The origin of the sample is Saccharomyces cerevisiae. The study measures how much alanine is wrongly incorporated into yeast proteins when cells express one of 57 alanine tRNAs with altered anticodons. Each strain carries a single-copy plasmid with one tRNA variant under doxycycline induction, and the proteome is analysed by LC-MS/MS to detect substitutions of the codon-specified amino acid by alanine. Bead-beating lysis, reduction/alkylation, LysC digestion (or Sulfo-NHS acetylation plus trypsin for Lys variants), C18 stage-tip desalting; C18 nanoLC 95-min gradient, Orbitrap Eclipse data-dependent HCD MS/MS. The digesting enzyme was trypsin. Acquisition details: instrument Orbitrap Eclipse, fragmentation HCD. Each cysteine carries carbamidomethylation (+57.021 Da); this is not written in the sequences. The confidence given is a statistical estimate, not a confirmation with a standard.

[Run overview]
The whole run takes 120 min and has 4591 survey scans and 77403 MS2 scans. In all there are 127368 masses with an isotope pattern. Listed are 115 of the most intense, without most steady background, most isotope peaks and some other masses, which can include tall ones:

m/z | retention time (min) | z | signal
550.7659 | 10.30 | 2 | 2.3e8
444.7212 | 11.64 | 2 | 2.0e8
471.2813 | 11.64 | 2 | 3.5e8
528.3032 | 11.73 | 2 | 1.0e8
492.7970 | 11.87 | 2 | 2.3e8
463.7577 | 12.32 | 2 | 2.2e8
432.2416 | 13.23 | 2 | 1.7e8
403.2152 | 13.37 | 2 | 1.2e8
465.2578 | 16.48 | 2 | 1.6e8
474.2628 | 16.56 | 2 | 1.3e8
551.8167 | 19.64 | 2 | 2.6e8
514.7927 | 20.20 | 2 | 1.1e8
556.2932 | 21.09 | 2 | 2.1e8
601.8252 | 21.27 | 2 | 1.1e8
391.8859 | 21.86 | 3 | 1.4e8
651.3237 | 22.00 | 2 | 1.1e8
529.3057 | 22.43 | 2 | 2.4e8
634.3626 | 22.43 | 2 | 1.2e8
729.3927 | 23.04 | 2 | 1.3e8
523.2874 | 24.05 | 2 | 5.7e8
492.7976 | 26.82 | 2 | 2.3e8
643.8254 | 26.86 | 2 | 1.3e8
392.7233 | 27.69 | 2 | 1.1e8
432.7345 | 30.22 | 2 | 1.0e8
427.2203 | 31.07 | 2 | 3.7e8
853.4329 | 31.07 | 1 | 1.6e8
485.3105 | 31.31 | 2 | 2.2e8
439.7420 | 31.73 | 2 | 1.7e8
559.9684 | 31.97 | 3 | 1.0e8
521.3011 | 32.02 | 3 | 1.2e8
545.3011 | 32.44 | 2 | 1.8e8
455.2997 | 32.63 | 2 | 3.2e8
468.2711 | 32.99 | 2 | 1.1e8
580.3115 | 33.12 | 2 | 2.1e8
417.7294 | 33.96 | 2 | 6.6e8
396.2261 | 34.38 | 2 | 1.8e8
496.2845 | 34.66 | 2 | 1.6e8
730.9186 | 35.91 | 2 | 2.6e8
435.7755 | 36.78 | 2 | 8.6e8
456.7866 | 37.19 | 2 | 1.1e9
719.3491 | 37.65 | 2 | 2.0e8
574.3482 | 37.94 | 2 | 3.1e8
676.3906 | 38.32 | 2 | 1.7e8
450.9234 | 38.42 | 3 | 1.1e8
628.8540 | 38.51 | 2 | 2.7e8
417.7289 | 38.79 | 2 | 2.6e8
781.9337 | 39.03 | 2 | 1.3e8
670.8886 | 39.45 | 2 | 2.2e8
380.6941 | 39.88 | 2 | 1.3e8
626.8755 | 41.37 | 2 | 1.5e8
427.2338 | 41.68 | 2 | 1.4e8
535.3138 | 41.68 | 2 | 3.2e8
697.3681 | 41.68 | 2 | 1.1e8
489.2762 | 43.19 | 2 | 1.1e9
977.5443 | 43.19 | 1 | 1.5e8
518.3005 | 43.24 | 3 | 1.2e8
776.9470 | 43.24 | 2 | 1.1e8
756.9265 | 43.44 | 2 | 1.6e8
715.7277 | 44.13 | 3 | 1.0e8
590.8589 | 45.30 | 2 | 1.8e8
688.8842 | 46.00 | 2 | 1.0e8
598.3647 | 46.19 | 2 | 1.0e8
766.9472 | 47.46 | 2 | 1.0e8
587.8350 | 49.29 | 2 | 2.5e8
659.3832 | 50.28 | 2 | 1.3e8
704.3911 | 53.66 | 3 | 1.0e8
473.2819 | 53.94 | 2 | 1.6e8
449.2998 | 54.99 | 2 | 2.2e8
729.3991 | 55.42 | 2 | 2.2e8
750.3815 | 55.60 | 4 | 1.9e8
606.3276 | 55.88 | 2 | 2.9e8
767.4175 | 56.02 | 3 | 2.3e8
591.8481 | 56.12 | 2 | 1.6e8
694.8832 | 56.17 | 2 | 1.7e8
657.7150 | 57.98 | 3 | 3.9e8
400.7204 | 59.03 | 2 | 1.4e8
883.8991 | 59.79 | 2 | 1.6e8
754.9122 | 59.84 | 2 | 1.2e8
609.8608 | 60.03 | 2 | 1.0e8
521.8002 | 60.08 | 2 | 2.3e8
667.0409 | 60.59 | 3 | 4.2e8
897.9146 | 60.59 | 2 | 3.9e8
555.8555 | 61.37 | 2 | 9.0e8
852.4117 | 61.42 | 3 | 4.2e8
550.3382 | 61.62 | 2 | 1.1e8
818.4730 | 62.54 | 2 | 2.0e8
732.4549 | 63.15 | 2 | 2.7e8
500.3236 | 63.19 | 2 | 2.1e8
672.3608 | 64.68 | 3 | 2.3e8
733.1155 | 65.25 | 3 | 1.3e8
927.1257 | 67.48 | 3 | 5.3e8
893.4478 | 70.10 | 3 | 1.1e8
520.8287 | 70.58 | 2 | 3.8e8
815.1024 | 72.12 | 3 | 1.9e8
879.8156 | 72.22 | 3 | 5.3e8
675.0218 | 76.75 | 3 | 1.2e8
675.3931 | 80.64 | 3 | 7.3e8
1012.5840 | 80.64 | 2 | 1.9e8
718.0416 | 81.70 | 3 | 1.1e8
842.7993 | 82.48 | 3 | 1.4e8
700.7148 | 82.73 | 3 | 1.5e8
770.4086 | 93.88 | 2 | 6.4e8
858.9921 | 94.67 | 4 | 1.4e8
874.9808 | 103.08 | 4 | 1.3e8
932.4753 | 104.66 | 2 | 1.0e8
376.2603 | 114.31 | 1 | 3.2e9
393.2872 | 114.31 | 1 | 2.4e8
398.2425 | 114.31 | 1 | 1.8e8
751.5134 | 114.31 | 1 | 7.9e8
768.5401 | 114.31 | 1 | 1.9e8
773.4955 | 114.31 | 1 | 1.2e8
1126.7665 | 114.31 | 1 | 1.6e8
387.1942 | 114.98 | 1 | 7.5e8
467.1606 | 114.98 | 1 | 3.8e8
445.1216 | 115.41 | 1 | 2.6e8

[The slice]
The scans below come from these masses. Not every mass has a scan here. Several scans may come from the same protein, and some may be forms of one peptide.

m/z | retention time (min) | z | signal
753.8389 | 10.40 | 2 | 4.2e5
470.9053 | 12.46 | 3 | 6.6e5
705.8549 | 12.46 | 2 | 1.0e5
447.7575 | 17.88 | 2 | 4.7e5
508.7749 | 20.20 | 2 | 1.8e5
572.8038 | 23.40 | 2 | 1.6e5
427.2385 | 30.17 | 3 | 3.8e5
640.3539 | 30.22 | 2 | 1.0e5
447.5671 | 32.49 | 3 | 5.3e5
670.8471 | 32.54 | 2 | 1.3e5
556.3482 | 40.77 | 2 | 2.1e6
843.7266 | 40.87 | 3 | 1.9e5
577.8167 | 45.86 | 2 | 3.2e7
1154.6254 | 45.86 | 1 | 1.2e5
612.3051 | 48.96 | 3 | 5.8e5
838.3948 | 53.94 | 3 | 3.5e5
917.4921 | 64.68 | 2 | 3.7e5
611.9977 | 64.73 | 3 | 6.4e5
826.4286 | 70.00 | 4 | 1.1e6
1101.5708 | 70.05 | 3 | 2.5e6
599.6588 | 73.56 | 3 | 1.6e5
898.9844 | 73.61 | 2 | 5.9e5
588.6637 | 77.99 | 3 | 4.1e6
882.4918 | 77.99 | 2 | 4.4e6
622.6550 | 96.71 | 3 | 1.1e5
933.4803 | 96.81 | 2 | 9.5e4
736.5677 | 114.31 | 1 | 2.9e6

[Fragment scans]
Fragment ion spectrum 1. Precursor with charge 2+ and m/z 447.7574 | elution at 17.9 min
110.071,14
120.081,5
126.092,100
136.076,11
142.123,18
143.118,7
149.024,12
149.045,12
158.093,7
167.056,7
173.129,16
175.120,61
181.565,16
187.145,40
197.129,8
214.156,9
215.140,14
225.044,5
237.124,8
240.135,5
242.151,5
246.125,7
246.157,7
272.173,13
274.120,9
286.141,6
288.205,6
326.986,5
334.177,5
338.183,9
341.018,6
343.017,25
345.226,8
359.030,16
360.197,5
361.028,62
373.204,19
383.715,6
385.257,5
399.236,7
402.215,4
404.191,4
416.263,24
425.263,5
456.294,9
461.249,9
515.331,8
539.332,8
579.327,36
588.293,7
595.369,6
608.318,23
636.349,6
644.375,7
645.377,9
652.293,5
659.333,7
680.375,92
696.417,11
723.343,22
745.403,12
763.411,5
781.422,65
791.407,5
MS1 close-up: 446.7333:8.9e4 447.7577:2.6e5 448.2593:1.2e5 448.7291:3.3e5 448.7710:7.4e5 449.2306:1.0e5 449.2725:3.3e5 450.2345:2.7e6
Candidates, best first:
#1 ITTYK(ac)AR (confidence 99%)
Protein: ARS-binding factor 1 (ABF1, P14164)
Assignments: K(ac)-NH3 immonium = 126.092; Y immonium = 136.076; K(ac) immonium = 143.118; y1-NH3 = 158.093; y1 = 175.120; a2 = 187.145; b2-H2O = 197.129; b2 = 215.140; y2 = 246.157; y3-NH3 = 399.236; y3 = 416.263; y4 = 579.327; y5 = 680.375; y6-H2O = 763.411; y6 = 781.422

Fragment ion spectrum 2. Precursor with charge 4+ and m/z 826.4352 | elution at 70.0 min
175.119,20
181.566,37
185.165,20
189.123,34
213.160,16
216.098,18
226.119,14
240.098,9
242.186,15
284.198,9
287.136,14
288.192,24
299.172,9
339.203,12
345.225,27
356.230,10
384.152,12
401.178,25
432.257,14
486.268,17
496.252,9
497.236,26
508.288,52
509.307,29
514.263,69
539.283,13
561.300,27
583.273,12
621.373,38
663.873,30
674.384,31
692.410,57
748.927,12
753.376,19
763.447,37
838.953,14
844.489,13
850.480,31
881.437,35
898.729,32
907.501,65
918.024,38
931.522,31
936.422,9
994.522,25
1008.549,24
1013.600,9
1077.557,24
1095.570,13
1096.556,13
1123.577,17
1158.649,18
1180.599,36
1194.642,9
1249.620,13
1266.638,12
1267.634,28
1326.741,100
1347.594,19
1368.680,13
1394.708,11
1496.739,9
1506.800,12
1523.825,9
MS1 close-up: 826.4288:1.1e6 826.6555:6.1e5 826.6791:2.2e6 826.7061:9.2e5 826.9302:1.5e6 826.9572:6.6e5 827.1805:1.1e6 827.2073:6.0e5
Candidates, best first:
#1 TNANLPEGEK(ac)K(ac)QITVVGATSGDTGSAAIYGLR (confidence 85%)
Protein: Threonine synthase (THR4, P16120)
Assignments: y1 = 175.119; b2 = 216.098; b3 = 287.136; K(ac)Q internal = 299.172; y3 = 345.225; b4-NH3 = 384.152; b4 = 401.178; a5 = 486.268; b5-H2O = 496.252; b5-NH3 = 497.236; y4 = 508.288; b5 = 514.263; PEGEK(ac) internal = 583.273; y5 = 621.373; y6 = 692.410; PEGEK(ac)K(ac) internal = 753.376; y7 = 763.447; y8 = 850.480; y9 = 907.501; y10 = 1008.549; y22-NH3^2 = 1095.570; y11 = 1123.577; y12 = 1180.599; b11 = 1266.638; y13 = 1267.634; y14 = 1368.680; y16 = 1496.739

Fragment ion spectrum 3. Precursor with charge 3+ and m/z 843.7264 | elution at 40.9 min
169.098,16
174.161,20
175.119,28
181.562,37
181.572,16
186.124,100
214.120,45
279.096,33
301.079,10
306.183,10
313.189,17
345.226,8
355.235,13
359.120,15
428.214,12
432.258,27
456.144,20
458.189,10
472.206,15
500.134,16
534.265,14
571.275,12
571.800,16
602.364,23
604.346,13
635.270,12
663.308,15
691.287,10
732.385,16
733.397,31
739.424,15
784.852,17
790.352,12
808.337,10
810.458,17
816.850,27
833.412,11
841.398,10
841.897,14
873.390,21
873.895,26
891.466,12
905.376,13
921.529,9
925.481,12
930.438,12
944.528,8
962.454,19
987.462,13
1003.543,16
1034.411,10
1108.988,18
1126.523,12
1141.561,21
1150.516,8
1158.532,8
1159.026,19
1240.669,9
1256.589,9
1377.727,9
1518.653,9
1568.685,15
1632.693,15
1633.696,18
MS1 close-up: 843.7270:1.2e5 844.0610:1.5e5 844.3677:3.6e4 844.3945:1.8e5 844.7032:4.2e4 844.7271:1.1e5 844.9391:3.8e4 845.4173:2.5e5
Candidates, best first:
#1 NVVDENLINDM(ox)DSEDAHK(ac)SK(ac)R (confidence 90%)
Protein: ARS-binding factor 1 (ABF1, P14164)
Assignments: y1 = 175.119; a2 = 186.124; b2 = 214.120; b3 = 313.189; y2 = 345.226; DEN internal = 359.120; b4 = 428.214; y3 = 432.258; VDEN internal = 458.189; DENL internal = 472.206; y4 = 602.364; y5 = 739.424; y13-CH4SO^2 = 784.852; y13-NH3^2 = 808.337; y6 = 810.458; y13^2 = 816.850; y14-CH4SO^2 = 841.398; y14-CH4SO^2+i = 841.897; y14^2 = 873.390; y14^2+i = 873.895; y7 = 925.481; y18^2 = 1108.988; y19-CH4SO^2 = 1126.523; y9 = 1141.561; y19^2 = 1158.532; y19^2+i = 1159.026; y10 = 1256.589; y12 = 1518.653; y13 = 1632.693; y13+i = 1633.696

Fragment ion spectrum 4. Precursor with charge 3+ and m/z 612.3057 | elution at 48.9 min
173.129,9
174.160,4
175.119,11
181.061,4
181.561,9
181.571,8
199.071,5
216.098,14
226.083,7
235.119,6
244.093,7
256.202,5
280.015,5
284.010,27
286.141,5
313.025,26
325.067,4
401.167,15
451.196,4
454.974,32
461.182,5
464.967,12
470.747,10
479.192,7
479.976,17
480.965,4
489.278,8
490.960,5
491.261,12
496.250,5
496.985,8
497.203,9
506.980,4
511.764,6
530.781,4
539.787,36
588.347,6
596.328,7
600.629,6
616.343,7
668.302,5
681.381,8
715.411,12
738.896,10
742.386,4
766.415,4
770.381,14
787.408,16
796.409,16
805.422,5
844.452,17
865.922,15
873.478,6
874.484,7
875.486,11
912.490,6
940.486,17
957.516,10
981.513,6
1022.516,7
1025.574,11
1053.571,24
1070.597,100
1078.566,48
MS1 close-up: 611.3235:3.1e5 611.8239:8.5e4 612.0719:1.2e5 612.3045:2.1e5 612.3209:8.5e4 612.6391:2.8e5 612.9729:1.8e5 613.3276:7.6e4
Candidates, best first:
#1 NEDDK(ac)LPHEVAEQLR (confidence 99%)
Protein: ARS-binding factor 1 (ABF1, P14164)
Assignments: y1 = 175.119; a2 = 216.098; b2-H2O = 226.083; b2 = 244.093; DDK(ac) internal = 401.167; y8^2 = 491.261; y9-H2O^2 = 530.781; y9^2 = 539.787; y10^2 = 596.328; y5 = 616.343; y11^2 = 681.381; y6 = 715.411; y12^2 = 738.896; y13-H2O^2 = 787.408; y13^2 = 796.409; y7 = 844.452; y8 = 981.513; y9 = 1078.566

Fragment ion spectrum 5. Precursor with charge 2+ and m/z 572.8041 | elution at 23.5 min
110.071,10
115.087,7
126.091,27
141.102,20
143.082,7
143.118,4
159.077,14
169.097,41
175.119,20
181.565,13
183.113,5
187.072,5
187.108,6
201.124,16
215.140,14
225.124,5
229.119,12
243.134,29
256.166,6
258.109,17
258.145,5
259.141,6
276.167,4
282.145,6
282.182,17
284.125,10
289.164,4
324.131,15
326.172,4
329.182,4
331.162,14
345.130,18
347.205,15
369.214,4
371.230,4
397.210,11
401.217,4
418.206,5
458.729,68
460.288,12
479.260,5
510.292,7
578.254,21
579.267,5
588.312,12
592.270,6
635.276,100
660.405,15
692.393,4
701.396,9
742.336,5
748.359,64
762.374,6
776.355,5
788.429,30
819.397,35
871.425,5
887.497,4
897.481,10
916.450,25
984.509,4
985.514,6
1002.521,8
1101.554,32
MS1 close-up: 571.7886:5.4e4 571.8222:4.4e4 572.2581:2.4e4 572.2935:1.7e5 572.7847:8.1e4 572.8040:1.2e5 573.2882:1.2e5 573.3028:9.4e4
Candidates, best first:
#1 AADVSIK(ac)ENR (confidence 90%)
Protein: Flavin prenyltransferase PAD1, mitochondrial (PAD1, P33751)
Assignments: a2 = 115.087; K(ac)-NH3 immonium = 126.091; b2 = 143.082; K(ac) immonium = 143.118; y1 = 175.119; b3 = 258.109; y2 = 289.164; y3 = 418.206; y4 = 588.312; y5 = 701.396; y6 = 788.429; y7 = 887.497; y8-H2O = 984.509; y8 = 1002.521
Probable co-eluting peptide: LDPALGGGSSDR/2 at m/z 572.79, with b2 = 229.119; b3 = 326.172; b4 = 397.210; b5 = 510.292; y6 = 578.254; y7 = 635.276; y8 = 748.359; y9 = 819.397; y10 = 916.450

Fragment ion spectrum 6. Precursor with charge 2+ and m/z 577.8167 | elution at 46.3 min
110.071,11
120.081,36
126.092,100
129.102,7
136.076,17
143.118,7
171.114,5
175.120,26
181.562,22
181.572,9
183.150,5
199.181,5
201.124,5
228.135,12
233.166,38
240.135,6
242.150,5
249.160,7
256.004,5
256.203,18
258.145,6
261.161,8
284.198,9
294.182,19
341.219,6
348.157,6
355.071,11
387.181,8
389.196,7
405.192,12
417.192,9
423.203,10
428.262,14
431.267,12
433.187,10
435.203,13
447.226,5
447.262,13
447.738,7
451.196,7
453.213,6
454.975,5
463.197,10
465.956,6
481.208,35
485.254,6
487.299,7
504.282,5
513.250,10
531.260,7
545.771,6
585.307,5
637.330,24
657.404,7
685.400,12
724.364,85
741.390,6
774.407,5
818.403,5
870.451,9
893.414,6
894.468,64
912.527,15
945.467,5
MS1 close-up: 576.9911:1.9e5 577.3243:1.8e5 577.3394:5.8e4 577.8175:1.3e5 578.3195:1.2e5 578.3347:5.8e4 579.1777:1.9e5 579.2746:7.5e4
Candidates, best first:
#1 FLK(ac)SGLYER (confidence 99%)
Protein: Threonine synthase (THR4, P16120)
Assignments: F immonium = 120.081; K(ac)-NH3 immonium = 126.092; Y immonium = 136.076; K(ac) immonium = 143.118; y1 = 175.120; a2 = 233.166; SGL-H2O internal = 240.135; SGL internal = 258.145; b2 = 261.161; b3 = 431.267; y7^2 = 447.738; y8^2 = 504.282; y5 = 637.330; y6 = 724.364; y7 = 894.468

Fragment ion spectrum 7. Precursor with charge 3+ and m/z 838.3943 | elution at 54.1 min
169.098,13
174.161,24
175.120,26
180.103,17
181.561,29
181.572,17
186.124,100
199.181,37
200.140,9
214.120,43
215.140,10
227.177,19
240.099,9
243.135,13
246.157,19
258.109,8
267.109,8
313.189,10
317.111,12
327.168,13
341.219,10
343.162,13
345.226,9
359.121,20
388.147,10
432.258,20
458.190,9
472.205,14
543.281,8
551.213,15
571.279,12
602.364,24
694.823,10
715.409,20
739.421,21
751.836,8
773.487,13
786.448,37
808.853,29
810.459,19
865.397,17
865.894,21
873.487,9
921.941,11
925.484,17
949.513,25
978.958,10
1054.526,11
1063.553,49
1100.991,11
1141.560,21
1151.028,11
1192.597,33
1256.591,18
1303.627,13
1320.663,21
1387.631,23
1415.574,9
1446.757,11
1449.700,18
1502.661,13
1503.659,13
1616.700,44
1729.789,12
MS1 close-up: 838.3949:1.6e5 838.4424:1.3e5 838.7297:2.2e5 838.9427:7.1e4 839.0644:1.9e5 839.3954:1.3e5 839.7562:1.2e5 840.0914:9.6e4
Against scan 3, this peptide measures about 16.00 Da lighter. Shared peaks include scan 3's y2, y3, y4, y5, y6, y7, y9 and y10. Moved by the same mass, divided by the ion's charge: scan 3's y12 to 1502.661, y13 to 1616.700, y13^2 to 808.853, y14^2 to 865.397, y18^2 to 1100.991.
Candidates, best first:
#1 NVVDENLINDMDSEDAHK(ac)SK(ac)R (confidence 90%)
Protein: ARS-binding factor 1 (ABF1, P14164)
Assignments: y1 = 175.120; a2 = 186.124; LI-CO internal = 199.181; b2 = 214.120; LI internal = 227.177; b3 = 313.189; NLI internal = 341.219; IND internal = 343.162; y2 = 345.226; DEN internal = 359.121; y3 = 432.258; VDEN internal = 458.190; DENL internal = 472.205; y9^2 = 571.279; y4 = 602.364; y5 = 739.421; y12^2 = 751.836; y13^2 = 808.853; y6 = 810.459; y14^2 = 865.397; y14^2+i = 865.894; y15^2 = 921.941; y7 = 925.484; y16^2 = 978.958; y8 = 1054.526; y18^2 = 1100.991; y9 = 1141.560; y10 = 1256.591; y11 = 1387.631; y12 = 1502.661; y12+i = 1503.659; y13 = 1616.700; y14 = 1729.789

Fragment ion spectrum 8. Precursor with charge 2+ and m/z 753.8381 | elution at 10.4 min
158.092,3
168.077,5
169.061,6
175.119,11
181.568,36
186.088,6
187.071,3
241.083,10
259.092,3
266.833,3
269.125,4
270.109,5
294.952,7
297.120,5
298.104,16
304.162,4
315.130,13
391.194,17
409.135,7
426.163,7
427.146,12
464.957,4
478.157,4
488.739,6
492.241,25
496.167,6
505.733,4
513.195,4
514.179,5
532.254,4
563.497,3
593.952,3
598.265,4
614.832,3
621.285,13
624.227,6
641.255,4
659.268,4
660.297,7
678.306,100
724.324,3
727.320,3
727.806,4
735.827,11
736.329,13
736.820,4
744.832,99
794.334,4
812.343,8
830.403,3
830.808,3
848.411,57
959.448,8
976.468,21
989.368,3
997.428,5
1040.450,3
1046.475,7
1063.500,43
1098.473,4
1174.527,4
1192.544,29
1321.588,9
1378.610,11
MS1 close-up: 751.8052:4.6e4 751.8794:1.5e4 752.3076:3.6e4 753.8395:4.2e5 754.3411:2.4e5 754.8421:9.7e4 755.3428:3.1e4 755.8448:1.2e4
Candidates, best first:
#1 QGEESQK(ac)GETSER (confidence 99%)
Protein: cAMP-dependent protein kinase type 1 (TPK1, P06244)
Assignments: a2 = 158.092; b2-H2O = 168.077; b2-NH3 = 169.061; y1 = 175.119; b2 = 186.088; GE internal = 187.071; EE-H2O internal = 241.083; EE internal = 259.092; b3-H2O = 297.120; b3-NH3 = 298.104; y2 = 304.162; b3 = 315.130; y3 = 391.194; b4-H2O = 426.163; b4-NH3 = 427.146; y8^2 = 488.739; y4 = 492.241; b5-H2O = 513.195; b5-NH3 = 514.179; y9^2 = 532.254; y5 = 621.285; b6-H2O = 641.255; b6 = 659.268; y6-H2O = 660.297; y6 = 678.306; p-H2O^2 = 744.832; b7-NH3 = 812.343; y7-H2O = 830.403; y7 = 848.411; y8-NH3 = 959.448; y8 = 976.468; b9-H2O = 997.428; y9-NH3 = 1046.475; y9 = 1063.500; b10-H2O = 1098.473; y10-H2O = 1174.527; y10 = 1192.544; y11 = 1321.588; y12 = 1378.610

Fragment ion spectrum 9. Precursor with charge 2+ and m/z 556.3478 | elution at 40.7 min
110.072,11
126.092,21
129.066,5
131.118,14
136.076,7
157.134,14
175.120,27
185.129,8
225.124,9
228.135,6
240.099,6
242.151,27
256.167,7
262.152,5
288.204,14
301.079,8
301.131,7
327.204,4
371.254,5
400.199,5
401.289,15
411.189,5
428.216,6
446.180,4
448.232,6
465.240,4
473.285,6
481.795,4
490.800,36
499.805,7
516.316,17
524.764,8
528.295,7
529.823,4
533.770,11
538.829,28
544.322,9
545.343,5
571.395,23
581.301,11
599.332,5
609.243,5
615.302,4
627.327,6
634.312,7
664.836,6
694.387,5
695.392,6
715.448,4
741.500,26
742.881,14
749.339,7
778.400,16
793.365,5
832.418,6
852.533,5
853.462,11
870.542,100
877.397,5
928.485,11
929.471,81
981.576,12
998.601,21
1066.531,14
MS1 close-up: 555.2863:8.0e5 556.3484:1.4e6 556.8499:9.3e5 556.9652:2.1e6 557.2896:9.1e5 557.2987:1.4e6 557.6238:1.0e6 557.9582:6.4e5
Candidates, best first:
#1 LPSK(ac)KDLLR (confidence 45%)
#2 LPSKK(ac)DLLR (confidence 35%)
Localization is not certain.
Protein: mRNA stability protein IGO2 (IGO2, Q9P305), if the peptide is right
Assignments (best match): K(ac)-NH3 immonium = 126.092; y1 = 175.120; y2 = 288.204; y3 = 401.289; y8-H2O^2 = 490.800; y8^2 = 499.805; y4 = 516.316; y8-NH3 = 981.576; y8 = 998.601
Probable co-eluting peptide: M(ox)SQDWWSR/2 at m/z 556.24, with y2 = 262.152; y3 = 448.232; y4 = 634.312; y5 = 749.339; y6 = 877.397

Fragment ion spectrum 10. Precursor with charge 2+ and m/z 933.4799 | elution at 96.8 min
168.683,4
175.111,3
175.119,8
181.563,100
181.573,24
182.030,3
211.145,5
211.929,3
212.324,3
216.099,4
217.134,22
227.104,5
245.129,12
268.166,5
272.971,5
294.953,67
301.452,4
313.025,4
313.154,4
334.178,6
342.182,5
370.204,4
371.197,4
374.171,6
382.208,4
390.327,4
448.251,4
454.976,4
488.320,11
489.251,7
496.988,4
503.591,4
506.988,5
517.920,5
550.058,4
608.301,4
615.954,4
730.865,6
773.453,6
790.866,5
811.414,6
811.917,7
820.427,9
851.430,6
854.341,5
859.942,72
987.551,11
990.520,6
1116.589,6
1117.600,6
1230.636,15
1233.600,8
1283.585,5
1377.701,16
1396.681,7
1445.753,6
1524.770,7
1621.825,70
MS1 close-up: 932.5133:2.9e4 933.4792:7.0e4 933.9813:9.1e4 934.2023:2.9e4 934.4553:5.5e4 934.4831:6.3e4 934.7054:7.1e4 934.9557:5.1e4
Candidates, best first:
#1 FPPFFNEDVK(ac)DLLSR (confidence 99%)
Protein: cAMP-dependent protein kinase type 1 (TPK1, P06244)
Assignments: y1 = 175.119; a2 = 217.134; b2 = 245.129; b3 = 342.182; y4 = 488.320; b4 = 489.251; y6 = 773.453; y13^2 = 811.414; y13^2+i = 811.917; y14-NH3^2 = 851.430; y14^2 = 859.942; y8 = 987.551; y9 = 1116.589; y9+i = 1117.600; y10 = 1230.636; y11 = 1377.701; y12 = 1524.770; y13 = 1621.825

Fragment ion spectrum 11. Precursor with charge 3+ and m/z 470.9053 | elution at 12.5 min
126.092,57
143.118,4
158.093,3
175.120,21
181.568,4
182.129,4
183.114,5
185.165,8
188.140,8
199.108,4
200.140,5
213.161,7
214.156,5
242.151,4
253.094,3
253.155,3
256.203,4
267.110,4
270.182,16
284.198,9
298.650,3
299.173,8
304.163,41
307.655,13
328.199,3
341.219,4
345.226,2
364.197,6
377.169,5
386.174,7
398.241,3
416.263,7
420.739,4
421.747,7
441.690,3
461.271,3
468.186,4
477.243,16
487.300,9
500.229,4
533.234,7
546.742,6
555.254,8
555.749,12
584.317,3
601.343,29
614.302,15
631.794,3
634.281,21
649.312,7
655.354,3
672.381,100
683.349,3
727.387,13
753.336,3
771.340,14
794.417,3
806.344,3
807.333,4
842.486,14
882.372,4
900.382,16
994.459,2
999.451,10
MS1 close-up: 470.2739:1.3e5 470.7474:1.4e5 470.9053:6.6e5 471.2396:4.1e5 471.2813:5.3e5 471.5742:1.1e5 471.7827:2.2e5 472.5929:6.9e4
Candidates, best first:
#1 LK(ac)QVEHTNDER (confidence 99%)
Protein: cAMP-dependent protein kinase type 1 (TPK1, P06244) (or a close relative)
Assignments: K(ac)-NH3 immonium = 126.092; K(ac) immonium = 143.118; y1-NH3 = 158.093; y1 = 175.120; a2 = 256.203; b2 = 284.198; y2 = 304.163; y6-H2O^2 = 377.169; y6^2 = 386.174; K(ac)QV internal = 398.241; y7-H2O^2 = 441.690; HTND internal = 468.186; y8^2 = 500.229; y4 = 533.234; y9-H2O^2 = 555.254; y9-NH3^2 = 555.749; y5 = 634.281; y10^2 = 649.312; y6-H2O = 753.336; y6 = 771.340; y7-H2O = 882.372; y7 = 900.382; y8 = 999.451

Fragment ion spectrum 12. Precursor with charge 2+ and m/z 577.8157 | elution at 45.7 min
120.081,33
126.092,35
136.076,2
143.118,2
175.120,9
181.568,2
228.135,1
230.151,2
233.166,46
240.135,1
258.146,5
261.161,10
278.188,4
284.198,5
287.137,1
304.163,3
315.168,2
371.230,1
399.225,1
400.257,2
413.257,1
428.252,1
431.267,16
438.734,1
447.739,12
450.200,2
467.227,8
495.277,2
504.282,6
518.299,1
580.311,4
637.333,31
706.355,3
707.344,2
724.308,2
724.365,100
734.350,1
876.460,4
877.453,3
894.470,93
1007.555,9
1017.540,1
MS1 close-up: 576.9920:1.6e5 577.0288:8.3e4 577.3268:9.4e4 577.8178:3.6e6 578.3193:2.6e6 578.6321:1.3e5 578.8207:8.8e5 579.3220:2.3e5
Same precursor as scan 6. Recurring here: that scan's b2, b3, y1, y5, y6, y7, y7^2 and y8^2.
Candidates, best first:
#1 FLK(ac)SGLYER (confidence 99%)
Protein: Threonine synthase (THR4, P16120)
Assignments: F immonium = 120.081; K(ac)-NH3 immonium = 126.092; Y immonium = 136.076; K(ac) immonium = 143.118; y1 = 175.120; K(ac)S-CO internal = 230.151; a2 = 233.166; K(ac)S-H2O internal = 240.135; K(ac)S internal = 258.146; b2 = 261.161; LK(ac) internal = 284.198; y2-NH3 = 287.137; y2 = 304.163; K(ac)SG internal = 315.168; LK(ac)S internal = 371.230; b3-H2O = 413.257; LK(ac)SG internal = 428.252; b3 = 431.267; y7-H2O^2 = 438.734; y7^2 = 447.739; y3-NH3 = 450.200; y3 = 467.227; y8-H2O^2 = 495.277; y8^2 = 504.282; b4 = 518.299; y4 = 580.311; y5 = 637.333; y6-H2O = 706.355; y6-NH3 = 707.344; y6 = 724.365; y7-H2O = 876.460; y7-NH3 = 877.453; y7 = 894.470; y8 = 1007.555

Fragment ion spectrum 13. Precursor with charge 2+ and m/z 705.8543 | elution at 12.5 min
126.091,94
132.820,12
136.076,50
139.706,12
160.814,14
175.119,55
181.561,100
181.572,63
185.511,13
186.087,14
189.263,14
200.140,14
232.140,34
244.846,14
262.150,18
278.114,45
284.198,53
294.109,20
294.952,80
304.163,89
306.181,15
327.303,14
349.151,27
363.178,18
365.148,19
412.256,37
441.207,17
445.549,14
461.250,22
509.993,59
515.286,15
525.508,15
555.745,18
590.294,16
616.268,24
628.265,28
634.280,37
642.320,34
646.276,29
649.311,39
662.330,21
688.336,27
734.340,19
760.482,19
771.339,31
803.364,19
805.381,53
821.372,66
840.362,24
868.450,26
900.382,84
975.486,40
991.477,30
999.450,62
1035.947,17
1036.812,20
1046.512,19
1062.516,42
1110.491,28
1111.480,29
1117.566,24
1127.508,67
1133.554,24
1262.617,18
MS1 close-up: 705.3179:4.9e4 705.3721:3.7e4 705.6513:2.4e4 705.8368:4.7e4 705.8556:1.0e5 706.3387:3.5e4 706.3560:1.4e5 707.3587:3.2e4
Same neutral mass as scan 11, at another charge and at about the same time. Recurring here: that scan's b2, y1, y2, y5, y6, y7, y8 and y10^2.
Candidates, best first:
#1 LK(ac)QVEHTNDER (confidence 99%)
Protein: cAMP-dependent protein kinase type 1 (TPK1, P06244) (or a close relative)
Assignments: K(ac)-NH3 immonium = 126.091; y1 = 175.119; b2 = 284.198; y2 = 304.163; b3 = 412.256; y9-NH3^2 = 555.745; y5-H2O = 616.268; y5 = 634.280; y10^2 = 649.311; y6 = 771.339; y7 = 900.382; b8-NH3 = 975.486; y8 = 999.450; y9-NH3 = 1110.491; y9 = 1127.508

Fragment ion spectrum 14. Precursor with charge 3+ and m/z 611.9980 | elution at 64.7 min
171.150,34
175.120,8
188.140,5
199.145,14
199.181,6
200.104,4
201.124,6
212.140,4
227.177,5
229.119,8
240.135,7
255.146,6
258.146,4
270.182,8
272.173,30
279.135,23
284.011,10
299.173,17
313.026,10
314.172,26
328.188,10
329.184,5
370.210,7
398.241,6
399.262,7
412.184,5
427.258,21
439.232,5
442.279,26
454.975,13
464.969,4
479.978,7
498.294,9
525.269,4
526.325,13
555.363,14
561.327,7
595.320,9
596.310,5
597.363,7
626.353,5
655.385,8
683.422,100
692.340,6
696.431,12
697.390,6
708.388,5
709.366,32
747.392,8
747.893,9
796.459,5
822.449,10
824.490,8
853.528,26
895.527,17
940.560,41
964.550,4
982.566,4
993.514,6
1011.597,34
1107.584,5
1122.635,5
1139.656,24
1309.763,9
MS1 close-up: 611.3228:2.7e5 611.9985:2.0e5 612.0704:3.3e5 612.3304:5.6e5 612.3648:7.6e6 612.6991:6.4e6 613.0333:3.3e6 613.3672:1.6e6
Candidates, best first:
#1 ETAQLAIDK(ac)INSYK(ac)R (confidence 40%)
Protein: ARS-binding factor 1 (ABF1, P14164), if the peptide is right
Assignments: y1 = 175.120; b4-H2O = 412.184; b5-H2O = 525.269; y4 = 595.320; b6-H2O = 596.310; y5-NH3 = 692.340; y5 = 709.366; y6 = 822.449; y8 = 1107.584

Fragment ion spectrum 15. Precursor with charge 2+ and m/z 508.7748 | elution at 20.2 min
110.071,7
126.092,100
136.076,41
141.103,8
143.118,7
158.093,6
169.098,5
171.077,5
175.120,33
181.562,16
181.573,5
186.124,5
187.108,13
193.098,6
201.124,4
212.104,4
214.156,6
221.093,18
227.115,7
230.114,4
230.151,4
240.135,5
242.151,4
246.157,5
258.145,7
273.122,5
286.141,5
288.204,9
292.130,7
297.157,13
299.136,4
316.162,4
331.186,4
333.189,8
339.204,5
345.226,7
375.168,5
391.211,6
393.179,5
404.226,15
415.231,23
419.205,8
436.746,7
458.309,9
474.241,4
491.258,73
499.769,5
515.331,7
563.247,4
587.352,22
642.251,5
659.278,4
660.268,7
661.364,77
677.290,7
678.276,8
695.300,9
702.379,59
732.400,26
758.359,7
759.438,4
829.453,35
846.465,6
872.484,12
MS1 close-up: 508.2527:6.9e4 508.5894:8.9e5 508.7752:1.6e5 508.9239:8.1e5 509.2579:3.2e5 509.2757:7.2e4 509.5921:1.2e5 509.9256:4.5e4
Candidates, best first:
#1 GSK(ac)DEK(ac)LR (confidence 90%)
Protein: Calcineurin subunit B (CNB1, P25296)
Assignments: K(ac)-NH3 immonium = 126.092; K(ac) immonium = 143.118; y1-NH3 = 158.093; y1 = 175.120; y2 = 288.204; b3-H2O = 297.157; y6^2 = 436.746; y3 = 458.309; p-H2O^2 = 499.769; y4 = 587.352; y5 = 702.379; y6 = 872.484

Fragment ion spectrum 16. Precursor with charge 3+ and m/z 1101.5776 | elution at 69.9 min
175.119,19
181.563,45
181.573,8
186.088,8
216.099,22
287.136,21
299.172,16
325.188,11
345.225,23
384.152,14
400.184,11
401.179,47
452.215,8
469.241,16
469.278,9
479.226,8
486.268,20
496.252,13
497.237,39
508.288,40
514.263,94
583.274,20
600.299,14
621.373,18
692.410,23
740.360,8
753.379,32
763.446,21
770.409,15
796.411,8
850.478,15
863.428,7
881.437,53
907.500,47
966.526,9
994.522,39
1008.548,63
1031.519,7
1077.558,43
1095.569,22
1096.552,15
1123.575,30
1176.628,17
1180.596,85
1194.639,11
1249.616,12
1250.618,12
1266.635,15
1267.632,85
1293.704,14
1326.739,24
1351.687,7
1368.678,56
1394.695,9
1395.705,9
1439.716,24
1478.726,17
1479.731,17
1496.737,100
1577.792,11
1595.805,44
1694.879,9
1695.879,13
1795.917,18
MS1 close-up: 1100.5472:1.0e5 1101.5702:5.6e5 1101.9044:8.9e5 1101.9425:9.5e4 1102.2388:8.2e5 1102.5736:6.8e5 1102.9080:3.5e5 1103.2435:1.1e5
The same neutral mass as scan 2, at another charge and at about the same time. The peaks in common include that scan's y8, y9, y10, y11, y12, y13, y14 and y16.
Candidates, best first:
#1 TNANLPEGEK(ac)K(ac)QITVVGATSGDTGSAAIYGLR (confidence 90%)
Protein: Threonine synthase (THR4, P16120)
Assignments: y1 = 175.119; NA internal = 186.088; b2 = 216.099; b3 = 287.136; K(ac)Q internal = 299.172; NLP internal = 325.188; y3 = 345.225; b4-NH3 = 384.152; b4 = 401.179; K(ac)K(ac)Q internal = 469.278; a5 = 486.268; b5-H2O = 496.252; b5-NH3 = 497.237; y4 = 508.288; b5 = 514.263; PEGEK(ac) internal = 583.274; y5 = 621.373; y6 = 692.410; b7 = 740.360; PEGEK(ac)K(ac) internal = 753.379; y7 = 763.446; b14-NH3^2 = 796.411; y8 = 850.478; y9 = 907.500; y10 = 1008.548; p-H2O^3 = 1095.569; y11 = 1123.575; y12 = 1180.596; b11-NH3 = 1249.616; b11-NH3+i = 1250.618; b11 = 1266.635; y13 = 1267.632; y14 = 1368.678; b12 = 1394.695; b12+i = 1395.705; y15 = 1439.716; y16-H2O = 1478.726; b29^2 = 1479.731; y16 = 1496.737; y17-H2O = 1577.792; y17 = 1595.805; y18 = 1694.879; y18+i = 1695.879; y19 = 1795.917

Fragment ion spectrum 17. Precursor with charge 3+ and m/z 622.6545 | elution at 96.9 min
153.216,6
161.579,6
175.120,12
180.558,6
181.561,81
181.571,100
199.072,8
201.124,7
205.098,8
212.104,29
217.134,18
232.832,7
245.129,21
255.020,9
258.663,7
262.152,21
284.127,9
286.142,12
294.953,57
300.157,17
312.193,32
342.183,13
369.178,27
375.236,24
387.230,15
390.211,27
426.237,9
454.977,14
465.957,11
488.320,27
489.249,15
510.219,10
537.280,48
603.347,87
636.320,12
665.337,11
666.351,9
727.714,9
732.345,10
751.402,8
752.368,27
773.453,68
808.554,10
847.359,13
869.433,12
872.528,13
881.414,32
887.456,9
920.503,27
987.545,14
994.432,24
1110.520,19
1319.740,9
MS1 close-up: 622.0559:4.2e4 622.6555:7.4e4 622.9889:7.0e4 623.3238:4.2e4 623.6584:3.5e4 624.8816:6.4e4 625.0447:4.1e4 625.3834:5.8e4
Same neutral mass as scan 10, in a different charge state and at about the same time. Shared peaks include scan 10's b2, b3, b4, y1, y4, y6 and y8.
Candidates, best first:
#1 FPPFFNEDVK(ac)DLLSR (confidence 99%)
Protein: cAMP-dependent protein kinase type 1 (TPK1, P06244)
Assignments: y1 = 175.120; a2 = 217.134; b2 = 245.129; y2 = 262.152; b3 = 342.183; y3 = 375.236; y6^2 = 387.230; y4 = 488.320; b4 = 489.249; y5 = 603.347; b5 = 636.320; y6 = 773.453; y7 = 872.528; y8 = 987.545; b8 = 994.432

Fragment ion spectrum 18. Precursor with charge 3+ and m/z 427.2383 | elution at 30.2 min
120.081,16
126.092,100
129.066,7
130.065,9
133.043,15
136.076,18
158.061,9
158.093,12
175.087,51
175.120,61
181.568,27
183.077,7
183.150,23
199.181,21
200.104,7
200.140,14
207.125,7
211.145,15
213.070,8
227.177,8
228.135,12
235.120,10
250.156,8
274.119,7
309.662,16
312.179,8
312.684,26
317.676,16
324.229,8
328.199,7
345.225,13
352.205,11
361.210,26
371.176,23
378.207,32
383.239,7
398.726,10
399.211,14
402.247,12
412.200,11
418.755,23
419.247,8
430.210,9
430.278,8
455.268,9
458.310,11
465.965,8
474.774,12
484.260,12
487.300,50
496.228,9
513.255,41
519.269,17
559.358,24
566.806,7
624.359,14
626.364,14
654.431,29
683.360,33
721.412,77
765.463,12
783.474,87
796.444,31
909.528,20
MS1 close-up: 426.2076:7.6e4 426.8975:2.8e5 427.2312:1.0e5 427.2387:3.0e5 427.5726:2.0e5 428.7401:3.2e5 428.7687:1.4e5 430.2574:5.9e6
Candidates, best first:
#1 CPIILK(ac)NSHR (confidence 99%)
Protein: ARS-binding factor 1 (ABF1, P14164)
Assignments: K(ac)-NH3 immonium = 126.092; a1 = 133.043; y1-NH3 = 158.093; y1 = 175.120; y2 = 312.179; PII internal = 324.229; b3 = 371.176; y6^2 = 398.726; y3 = 399.211; y7^2 = 455.268; b4 = 484.260; y4-NH3 = 496.228; y4 = 513.255; y5 = 683.360; y6 = 796.444; y7 = 909.528

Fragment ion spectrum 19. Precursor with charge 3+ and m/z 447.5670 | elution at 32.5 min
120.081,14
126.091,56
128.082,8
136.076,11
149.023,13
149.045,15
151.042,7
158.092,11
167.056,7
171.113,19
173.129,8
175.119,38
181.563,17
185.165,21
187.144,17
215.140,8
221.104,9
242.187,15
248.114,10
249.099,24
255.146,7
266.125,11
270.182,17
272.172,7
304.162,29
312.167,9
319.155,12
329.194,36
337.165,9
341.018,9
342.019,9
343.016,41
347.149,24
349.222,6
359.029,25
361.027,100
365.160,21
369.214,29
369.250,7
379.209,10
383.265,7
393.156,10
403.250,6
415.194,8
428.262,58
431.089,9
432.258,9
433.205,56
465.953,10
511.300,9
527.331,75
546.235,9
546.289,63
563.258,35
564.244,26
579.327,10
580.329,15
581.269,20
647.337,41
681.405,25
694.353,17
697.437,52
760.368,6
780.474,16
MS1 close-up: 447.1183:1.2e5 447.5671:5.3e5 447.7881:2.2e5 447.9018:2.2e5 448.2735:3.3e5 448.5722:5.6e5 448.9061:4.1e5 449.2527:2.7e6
Candidates, best first:
#1 QHLSDITLEER (confidence 99%)
Protein: ARS-binding factor 1 (ABF1, P14164)
Assignments: y1-NH3 = 158.092; y1 = 175.119; b2-H2O = 248.114; b2-NH3 = 249.099; b2 = 266.125; y2 = 304.162; b3 = 379.209; y3-H2O = 415.194; y3 = 433.205; y4 = 546.289; b5-H2O = 563.258; b5-NH3 = 564.244; b5 = 581.269; y5 = 647.337; b6 = 694.353

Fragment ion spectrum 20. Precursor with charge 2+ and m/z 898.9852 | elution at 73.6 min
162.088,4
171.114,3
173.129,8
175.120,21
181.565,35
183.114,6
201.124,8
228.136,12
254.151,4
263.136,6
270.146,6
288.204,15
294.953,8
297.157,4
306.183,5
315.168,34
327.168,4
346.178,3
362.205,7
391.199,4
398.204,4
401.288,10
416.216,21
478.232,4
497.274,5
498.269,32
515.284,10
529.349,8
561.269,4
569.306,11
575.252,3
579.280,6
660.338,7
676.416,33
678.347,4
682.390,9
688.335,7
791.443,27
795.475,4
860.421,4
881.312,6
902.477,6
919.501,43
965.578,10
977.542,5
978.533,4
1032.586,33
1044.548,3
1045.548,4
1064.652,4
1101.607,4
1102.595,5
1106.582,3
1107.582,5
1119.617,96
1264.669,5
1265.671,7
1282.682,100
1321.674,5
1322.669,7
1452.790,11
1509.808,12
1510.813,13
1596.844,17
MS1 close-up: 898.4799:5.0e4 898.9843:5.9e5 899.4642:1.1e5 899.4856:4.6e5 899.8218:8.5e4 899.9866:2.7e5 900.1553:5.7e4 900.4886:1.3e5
Candidates, best first:
#1 VTSGK(ac)YSLQDFQILR (confidence 99%)
Protein: cAMP-dependent protein kinase type 1 (TPK1, P06244)
Assignments: a2 = 173.129; y1 = 175.120; b2-H2O = 183.114; b2 = 201.124; GK(ac) internal = 228.136; b3-H2O = 270.146; y2 = 288.204; SGK(ac)-H2O internal = 297.157; SGK(ac) internal = 315.168; b4-H2O = 327.168; GK(ac)Y internal = 391.199; y3 = 401.288; TSGK(ac) internal = 416.216; SGK(ac)Y internal = 478.232; b5-H2O = 497.274; b5 = 515.284; y4 = 529.349; b6-H2O = 660.338; y5 = 676.416; b6 = 678.347; y6 = 791.443; y7-NH3 = 902.477; y7 = 919.501; y8 = 1032.586; y9-H2O = 1101.607; y9-NH3 = 1102.595; y9 = 1119.617; y10-H2O = 1264.669; y10-H2O+i = 1265.671; y10 = 1282.682; y11 = 1452.790; y12 = 1509.808; y12+i = 1510.813; y13 = 1596.844

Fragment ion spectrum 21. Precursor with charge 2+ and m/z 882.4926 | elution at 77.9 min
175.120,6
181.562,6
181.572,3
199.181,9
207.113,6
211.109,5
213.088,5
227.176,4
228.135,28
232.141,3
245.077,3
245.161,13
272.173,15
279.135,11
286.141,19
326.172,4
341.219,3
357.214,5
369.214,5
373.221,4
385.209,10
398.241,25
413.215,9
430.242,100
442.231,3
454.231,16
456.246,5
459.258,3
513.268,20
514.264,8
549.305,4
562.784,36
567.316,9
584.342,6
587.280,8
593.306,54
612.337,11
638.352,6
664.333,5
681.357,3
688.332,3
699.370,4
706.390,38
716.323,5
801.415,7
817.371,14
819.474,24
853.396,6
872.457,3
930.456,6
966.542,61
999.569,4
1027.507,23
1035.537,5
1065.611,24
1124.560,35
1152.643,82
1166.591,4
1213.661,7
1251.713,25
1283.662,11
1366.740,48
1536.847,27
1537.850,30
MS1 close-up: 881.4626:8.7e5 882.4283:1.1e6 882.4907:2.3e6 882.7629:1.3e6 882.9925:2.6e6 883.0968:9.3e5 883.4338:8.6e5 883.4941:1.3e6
Candidates, best first:
#1 GK(ac)K(ac)DVSVFILYPTGR (confidence 90%)
Protein: Threonine synthase (THR4, P16120)
Assignments: y1 = 175.120; IL-CO internal = 199.181; b2-NH3 = 211.109; IL internal = 227.176; b2 = 228.135; y2 = 232.141; K(ac)D internal = 286.141; K(ac)K(ac) internal = 341.219; K(ac)DV internal = 385.209; b3 = 398.241; y4-NH3 = 413.215; y4 = 430.242; K(ac)K(ac)D internal = 456.246; b4 = 513.268; a5 = 584.342; y5 = 593.306; b5 = 612.337; b6-H2O = 681.357; b6 = 699.370; y6 = 706.390; y7 = 819.474; y8 = 966.542; y9 = 1065.611; y10 = 1152.643; y11 = 1251.713; y12 = 1366.740; y13 = 1536.847; y13+i = 1537.850

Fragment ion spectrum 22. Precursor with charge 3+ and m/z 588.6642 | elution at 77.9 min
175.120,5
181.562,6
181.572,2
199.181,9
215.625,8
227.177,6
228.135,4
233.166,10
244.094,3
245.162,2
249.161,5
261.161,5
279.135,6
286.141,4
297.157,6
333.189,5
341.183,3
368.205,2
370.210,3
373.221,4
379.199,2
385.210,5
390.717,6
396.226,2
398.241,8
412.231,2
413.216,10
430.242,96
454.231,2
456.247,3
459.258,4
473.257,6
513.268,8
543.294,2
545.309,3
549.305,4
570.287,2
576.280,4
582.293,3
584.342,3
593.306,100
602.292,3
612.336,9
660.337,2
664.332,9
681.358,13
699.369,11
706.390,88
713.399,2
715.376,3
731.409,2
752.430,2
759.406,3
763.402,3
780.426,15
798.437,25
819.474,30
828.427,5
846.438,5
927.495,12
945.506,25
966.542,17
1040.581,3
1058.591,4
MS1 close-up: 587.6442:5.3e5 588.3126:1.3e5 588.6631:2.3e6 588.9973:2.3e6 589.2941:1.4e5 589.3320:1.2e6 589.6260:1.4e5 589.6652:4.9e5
Same neutral mass as scan 21, in a different charge state and at about the same time. The peaks in common include scan 21's b5, b6, y1, y4, y5, y6, y7 and y8.
Candidates, best first:
#1 GK(ac)K(ac)DVSVFILYPTGR (confidence 85%)
Protein: Threonine synthase (THR4, P16120)
Assignments: y1 = 175.120; IL-CO internal = 199.181; y4^2 = 215.625; IL internal = 227.177; b2 = 228.135; FI-CO internal = 233.166; FI internal = 261.161; K(ac)D internal = 286.141; y5^2 = 297.157; y3 = 333.189; b6-H2O^2 = 341.183; K(ac)DV internal = 385.210; b7-H2O^2 = 390.717; b3 = 398.241; y4-H2O = 412.231; y4-NH3 = 413.216; y4 = 430.242; K(ac)K(ac)D internal = 456.247; b8^2 = 473.257; b4 = 513.268; y5-NH3 = 576.280; a5 = 584.342; y5 = 593.306; b5 = 612.336; b6-H2O = 681.358; b6 = 699.369; y6 = 706.390; b7-H2O = 780.426; b7 = 798.437; y7 = 819.474; b8-H2O = 927.495; b8 = 945.506; y8 = 966.542; b9-H2O = 1040.581; b9 = 1058.591

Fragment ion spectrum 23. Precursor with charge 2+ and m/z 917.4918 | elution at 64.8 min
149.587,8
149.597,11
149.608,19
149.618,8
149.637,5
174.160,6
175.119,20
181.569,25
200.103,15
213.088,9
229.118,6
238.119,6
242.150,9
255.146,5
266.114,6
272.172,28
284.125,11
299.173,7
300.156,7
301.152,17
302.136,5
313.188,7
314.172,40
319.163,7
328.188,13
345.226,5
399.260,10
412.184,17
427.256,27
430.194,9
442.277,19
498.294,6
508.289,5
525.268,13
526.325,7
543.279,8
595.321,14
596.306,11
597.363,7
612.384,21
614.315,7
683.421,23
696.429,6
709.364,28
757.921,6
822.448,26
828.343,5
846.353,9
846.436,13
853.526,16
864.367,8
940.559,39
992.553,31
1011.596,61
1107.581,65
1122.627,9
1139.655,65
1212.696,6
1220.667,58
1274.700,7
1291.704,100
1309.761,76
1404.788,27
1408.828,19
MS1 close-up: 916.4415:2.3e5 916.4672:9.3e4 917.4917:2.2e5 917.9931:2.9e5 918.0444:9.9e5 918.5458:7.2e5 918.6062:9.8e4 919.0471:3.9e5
Candidates, best first:
#1 ETAQLAIDK(ac)INSYK(ac)R (confidence 90%)
Protein: ARS-binding factor 1 (ABF1, P14164)
Assignments: y1 = 175.119; b2-H2O = 213.088; b3-H2O = 284.125; AID internal = 300.156; TAQ internal = 301.152; b3 = 302.136; AQL internal = 313.188; y2 = 345.226; b4-H2O = 412.184; b4 = 430.194; y3 = 508.289; b5-H2O = 525.268; b5 = 543.279; y4 = 595.321; b6-H2O = 596.306; b6 = 614.315; y5 = 709.364; y12-H2O^2 = 757.921; y6 = 822.448; y7 = 992.553; y8 = 1107.581; y9 = 1220.667; y10 = 1291.704; y11 = 1404.788

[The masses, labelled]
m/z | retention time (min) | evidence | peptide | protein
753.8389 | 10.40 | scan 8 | QGEESQK(ac)GETSER | TPK1
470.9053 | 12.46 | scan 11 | LK(ac)QVEHTNDER | TPK1 (or a close relative)
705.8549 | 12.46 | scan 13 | LK(ac)QVEHTNDER | TPK1 (or a close relative)
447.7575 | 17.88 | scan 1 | ITTYK(ac)AR | ABF1
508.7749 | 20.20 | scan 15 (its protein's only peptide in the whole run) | GSK(ac)DEK(ac)LR | CNB1 (rests on one peptide)
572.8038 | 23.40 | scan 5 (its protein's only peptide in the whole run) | AADVSIK(ac)ENR | PAD1 (rests on one peptide)
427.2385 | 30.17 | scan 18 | CPIILK(ac)NSHR | ABF1
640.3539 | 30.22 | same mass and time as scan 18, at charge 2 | CPIILK(ac)NSHR | ABF1
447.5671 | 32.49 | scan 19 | QHLSDITLEER | ABF1
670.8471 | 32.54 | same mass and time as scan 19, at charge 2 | QHLSDITLEER | ABF1
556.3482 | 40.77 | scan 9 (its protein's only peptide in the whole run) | LPSK(ac)KDLLR (only a guess) | IGO2, if the peptide is right (rests on one peptide)
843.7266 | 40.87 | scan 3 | NVVDENLINDM(ox)DSEDAHK(ac)SK(ac)R | ABF1
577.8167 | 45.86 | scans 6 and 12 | FLK(ac)SGLYER | THR4
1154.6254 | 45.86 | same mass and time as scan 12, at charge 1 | FLK(ac)SGLYER | THR4
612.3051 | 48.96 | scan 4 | NEDDK(ac)LPHEVAEQLR | ABF1
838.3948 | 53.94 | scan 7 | NVVDENLINDMDSEDAHK(ac)SK(ac)R | ABF1
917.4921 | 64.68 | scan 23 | ETAQLAIDK(ac)INSYK(ac)R | ABF1
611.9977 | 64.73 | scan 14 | ETAQLAIDK(ac)INSYK(ac)R (only a guess) | ABF1, if the peptide is right
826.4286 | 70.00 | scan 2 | TNANLPEGEK(ac)K(ac)QITVVGATSGDTGSAAIYGLR | THR4
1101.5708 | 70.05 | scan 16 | TNANLPEGEK(ac)K(ac)QITVVGATSGDTGSAAIYGLR | THR4
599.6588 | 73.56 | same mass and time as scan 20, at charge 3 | VTSGK(ac)YSLQDFQILR | TPK1
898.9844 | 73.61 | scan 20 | VTSGK(ac)YSLQDFQILR | TPK1
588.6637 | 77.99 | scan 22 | GK(ac)K(ac)DVSVFILYPTGR | THR4
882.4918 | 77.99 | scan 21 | GK(ac)K(ac)DVSVFILYPTGR | THR4
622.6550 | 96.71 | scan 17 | FPPFFNEDVK(ac)DLLSR | TPK1
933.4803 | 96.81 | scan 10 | FPPFFNEDVK(ac)DLLSR | TPK1
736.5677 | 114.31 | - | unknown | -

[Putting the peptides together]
- Scans 1, 3, 4, 7, 18, 19 and 23: 6 peptides of ARS-binding factor 1 (ABF1, P14164). These scans cover residues 49-58, 422-428, 576-590 and 606-652 of its 731 residues. Scan 14 may belong here too.
- Scans 2, 6, 12, 16, 21 and 22: 3 peptides of Threonine synthase (THR4, P16120). These scans cover residues 142-188 and 311-319 of its 514 residues.
- Scans 8, 10, 11, 13, 17 and 20: 4 peptides of cAMP-dependent protein kinase type 1 (TPK1, P06244). These scans cover residues 18-30, 77-91, 126-136 and 301-315 of its 397 residues. 1 of the peptides could also come from a close relative.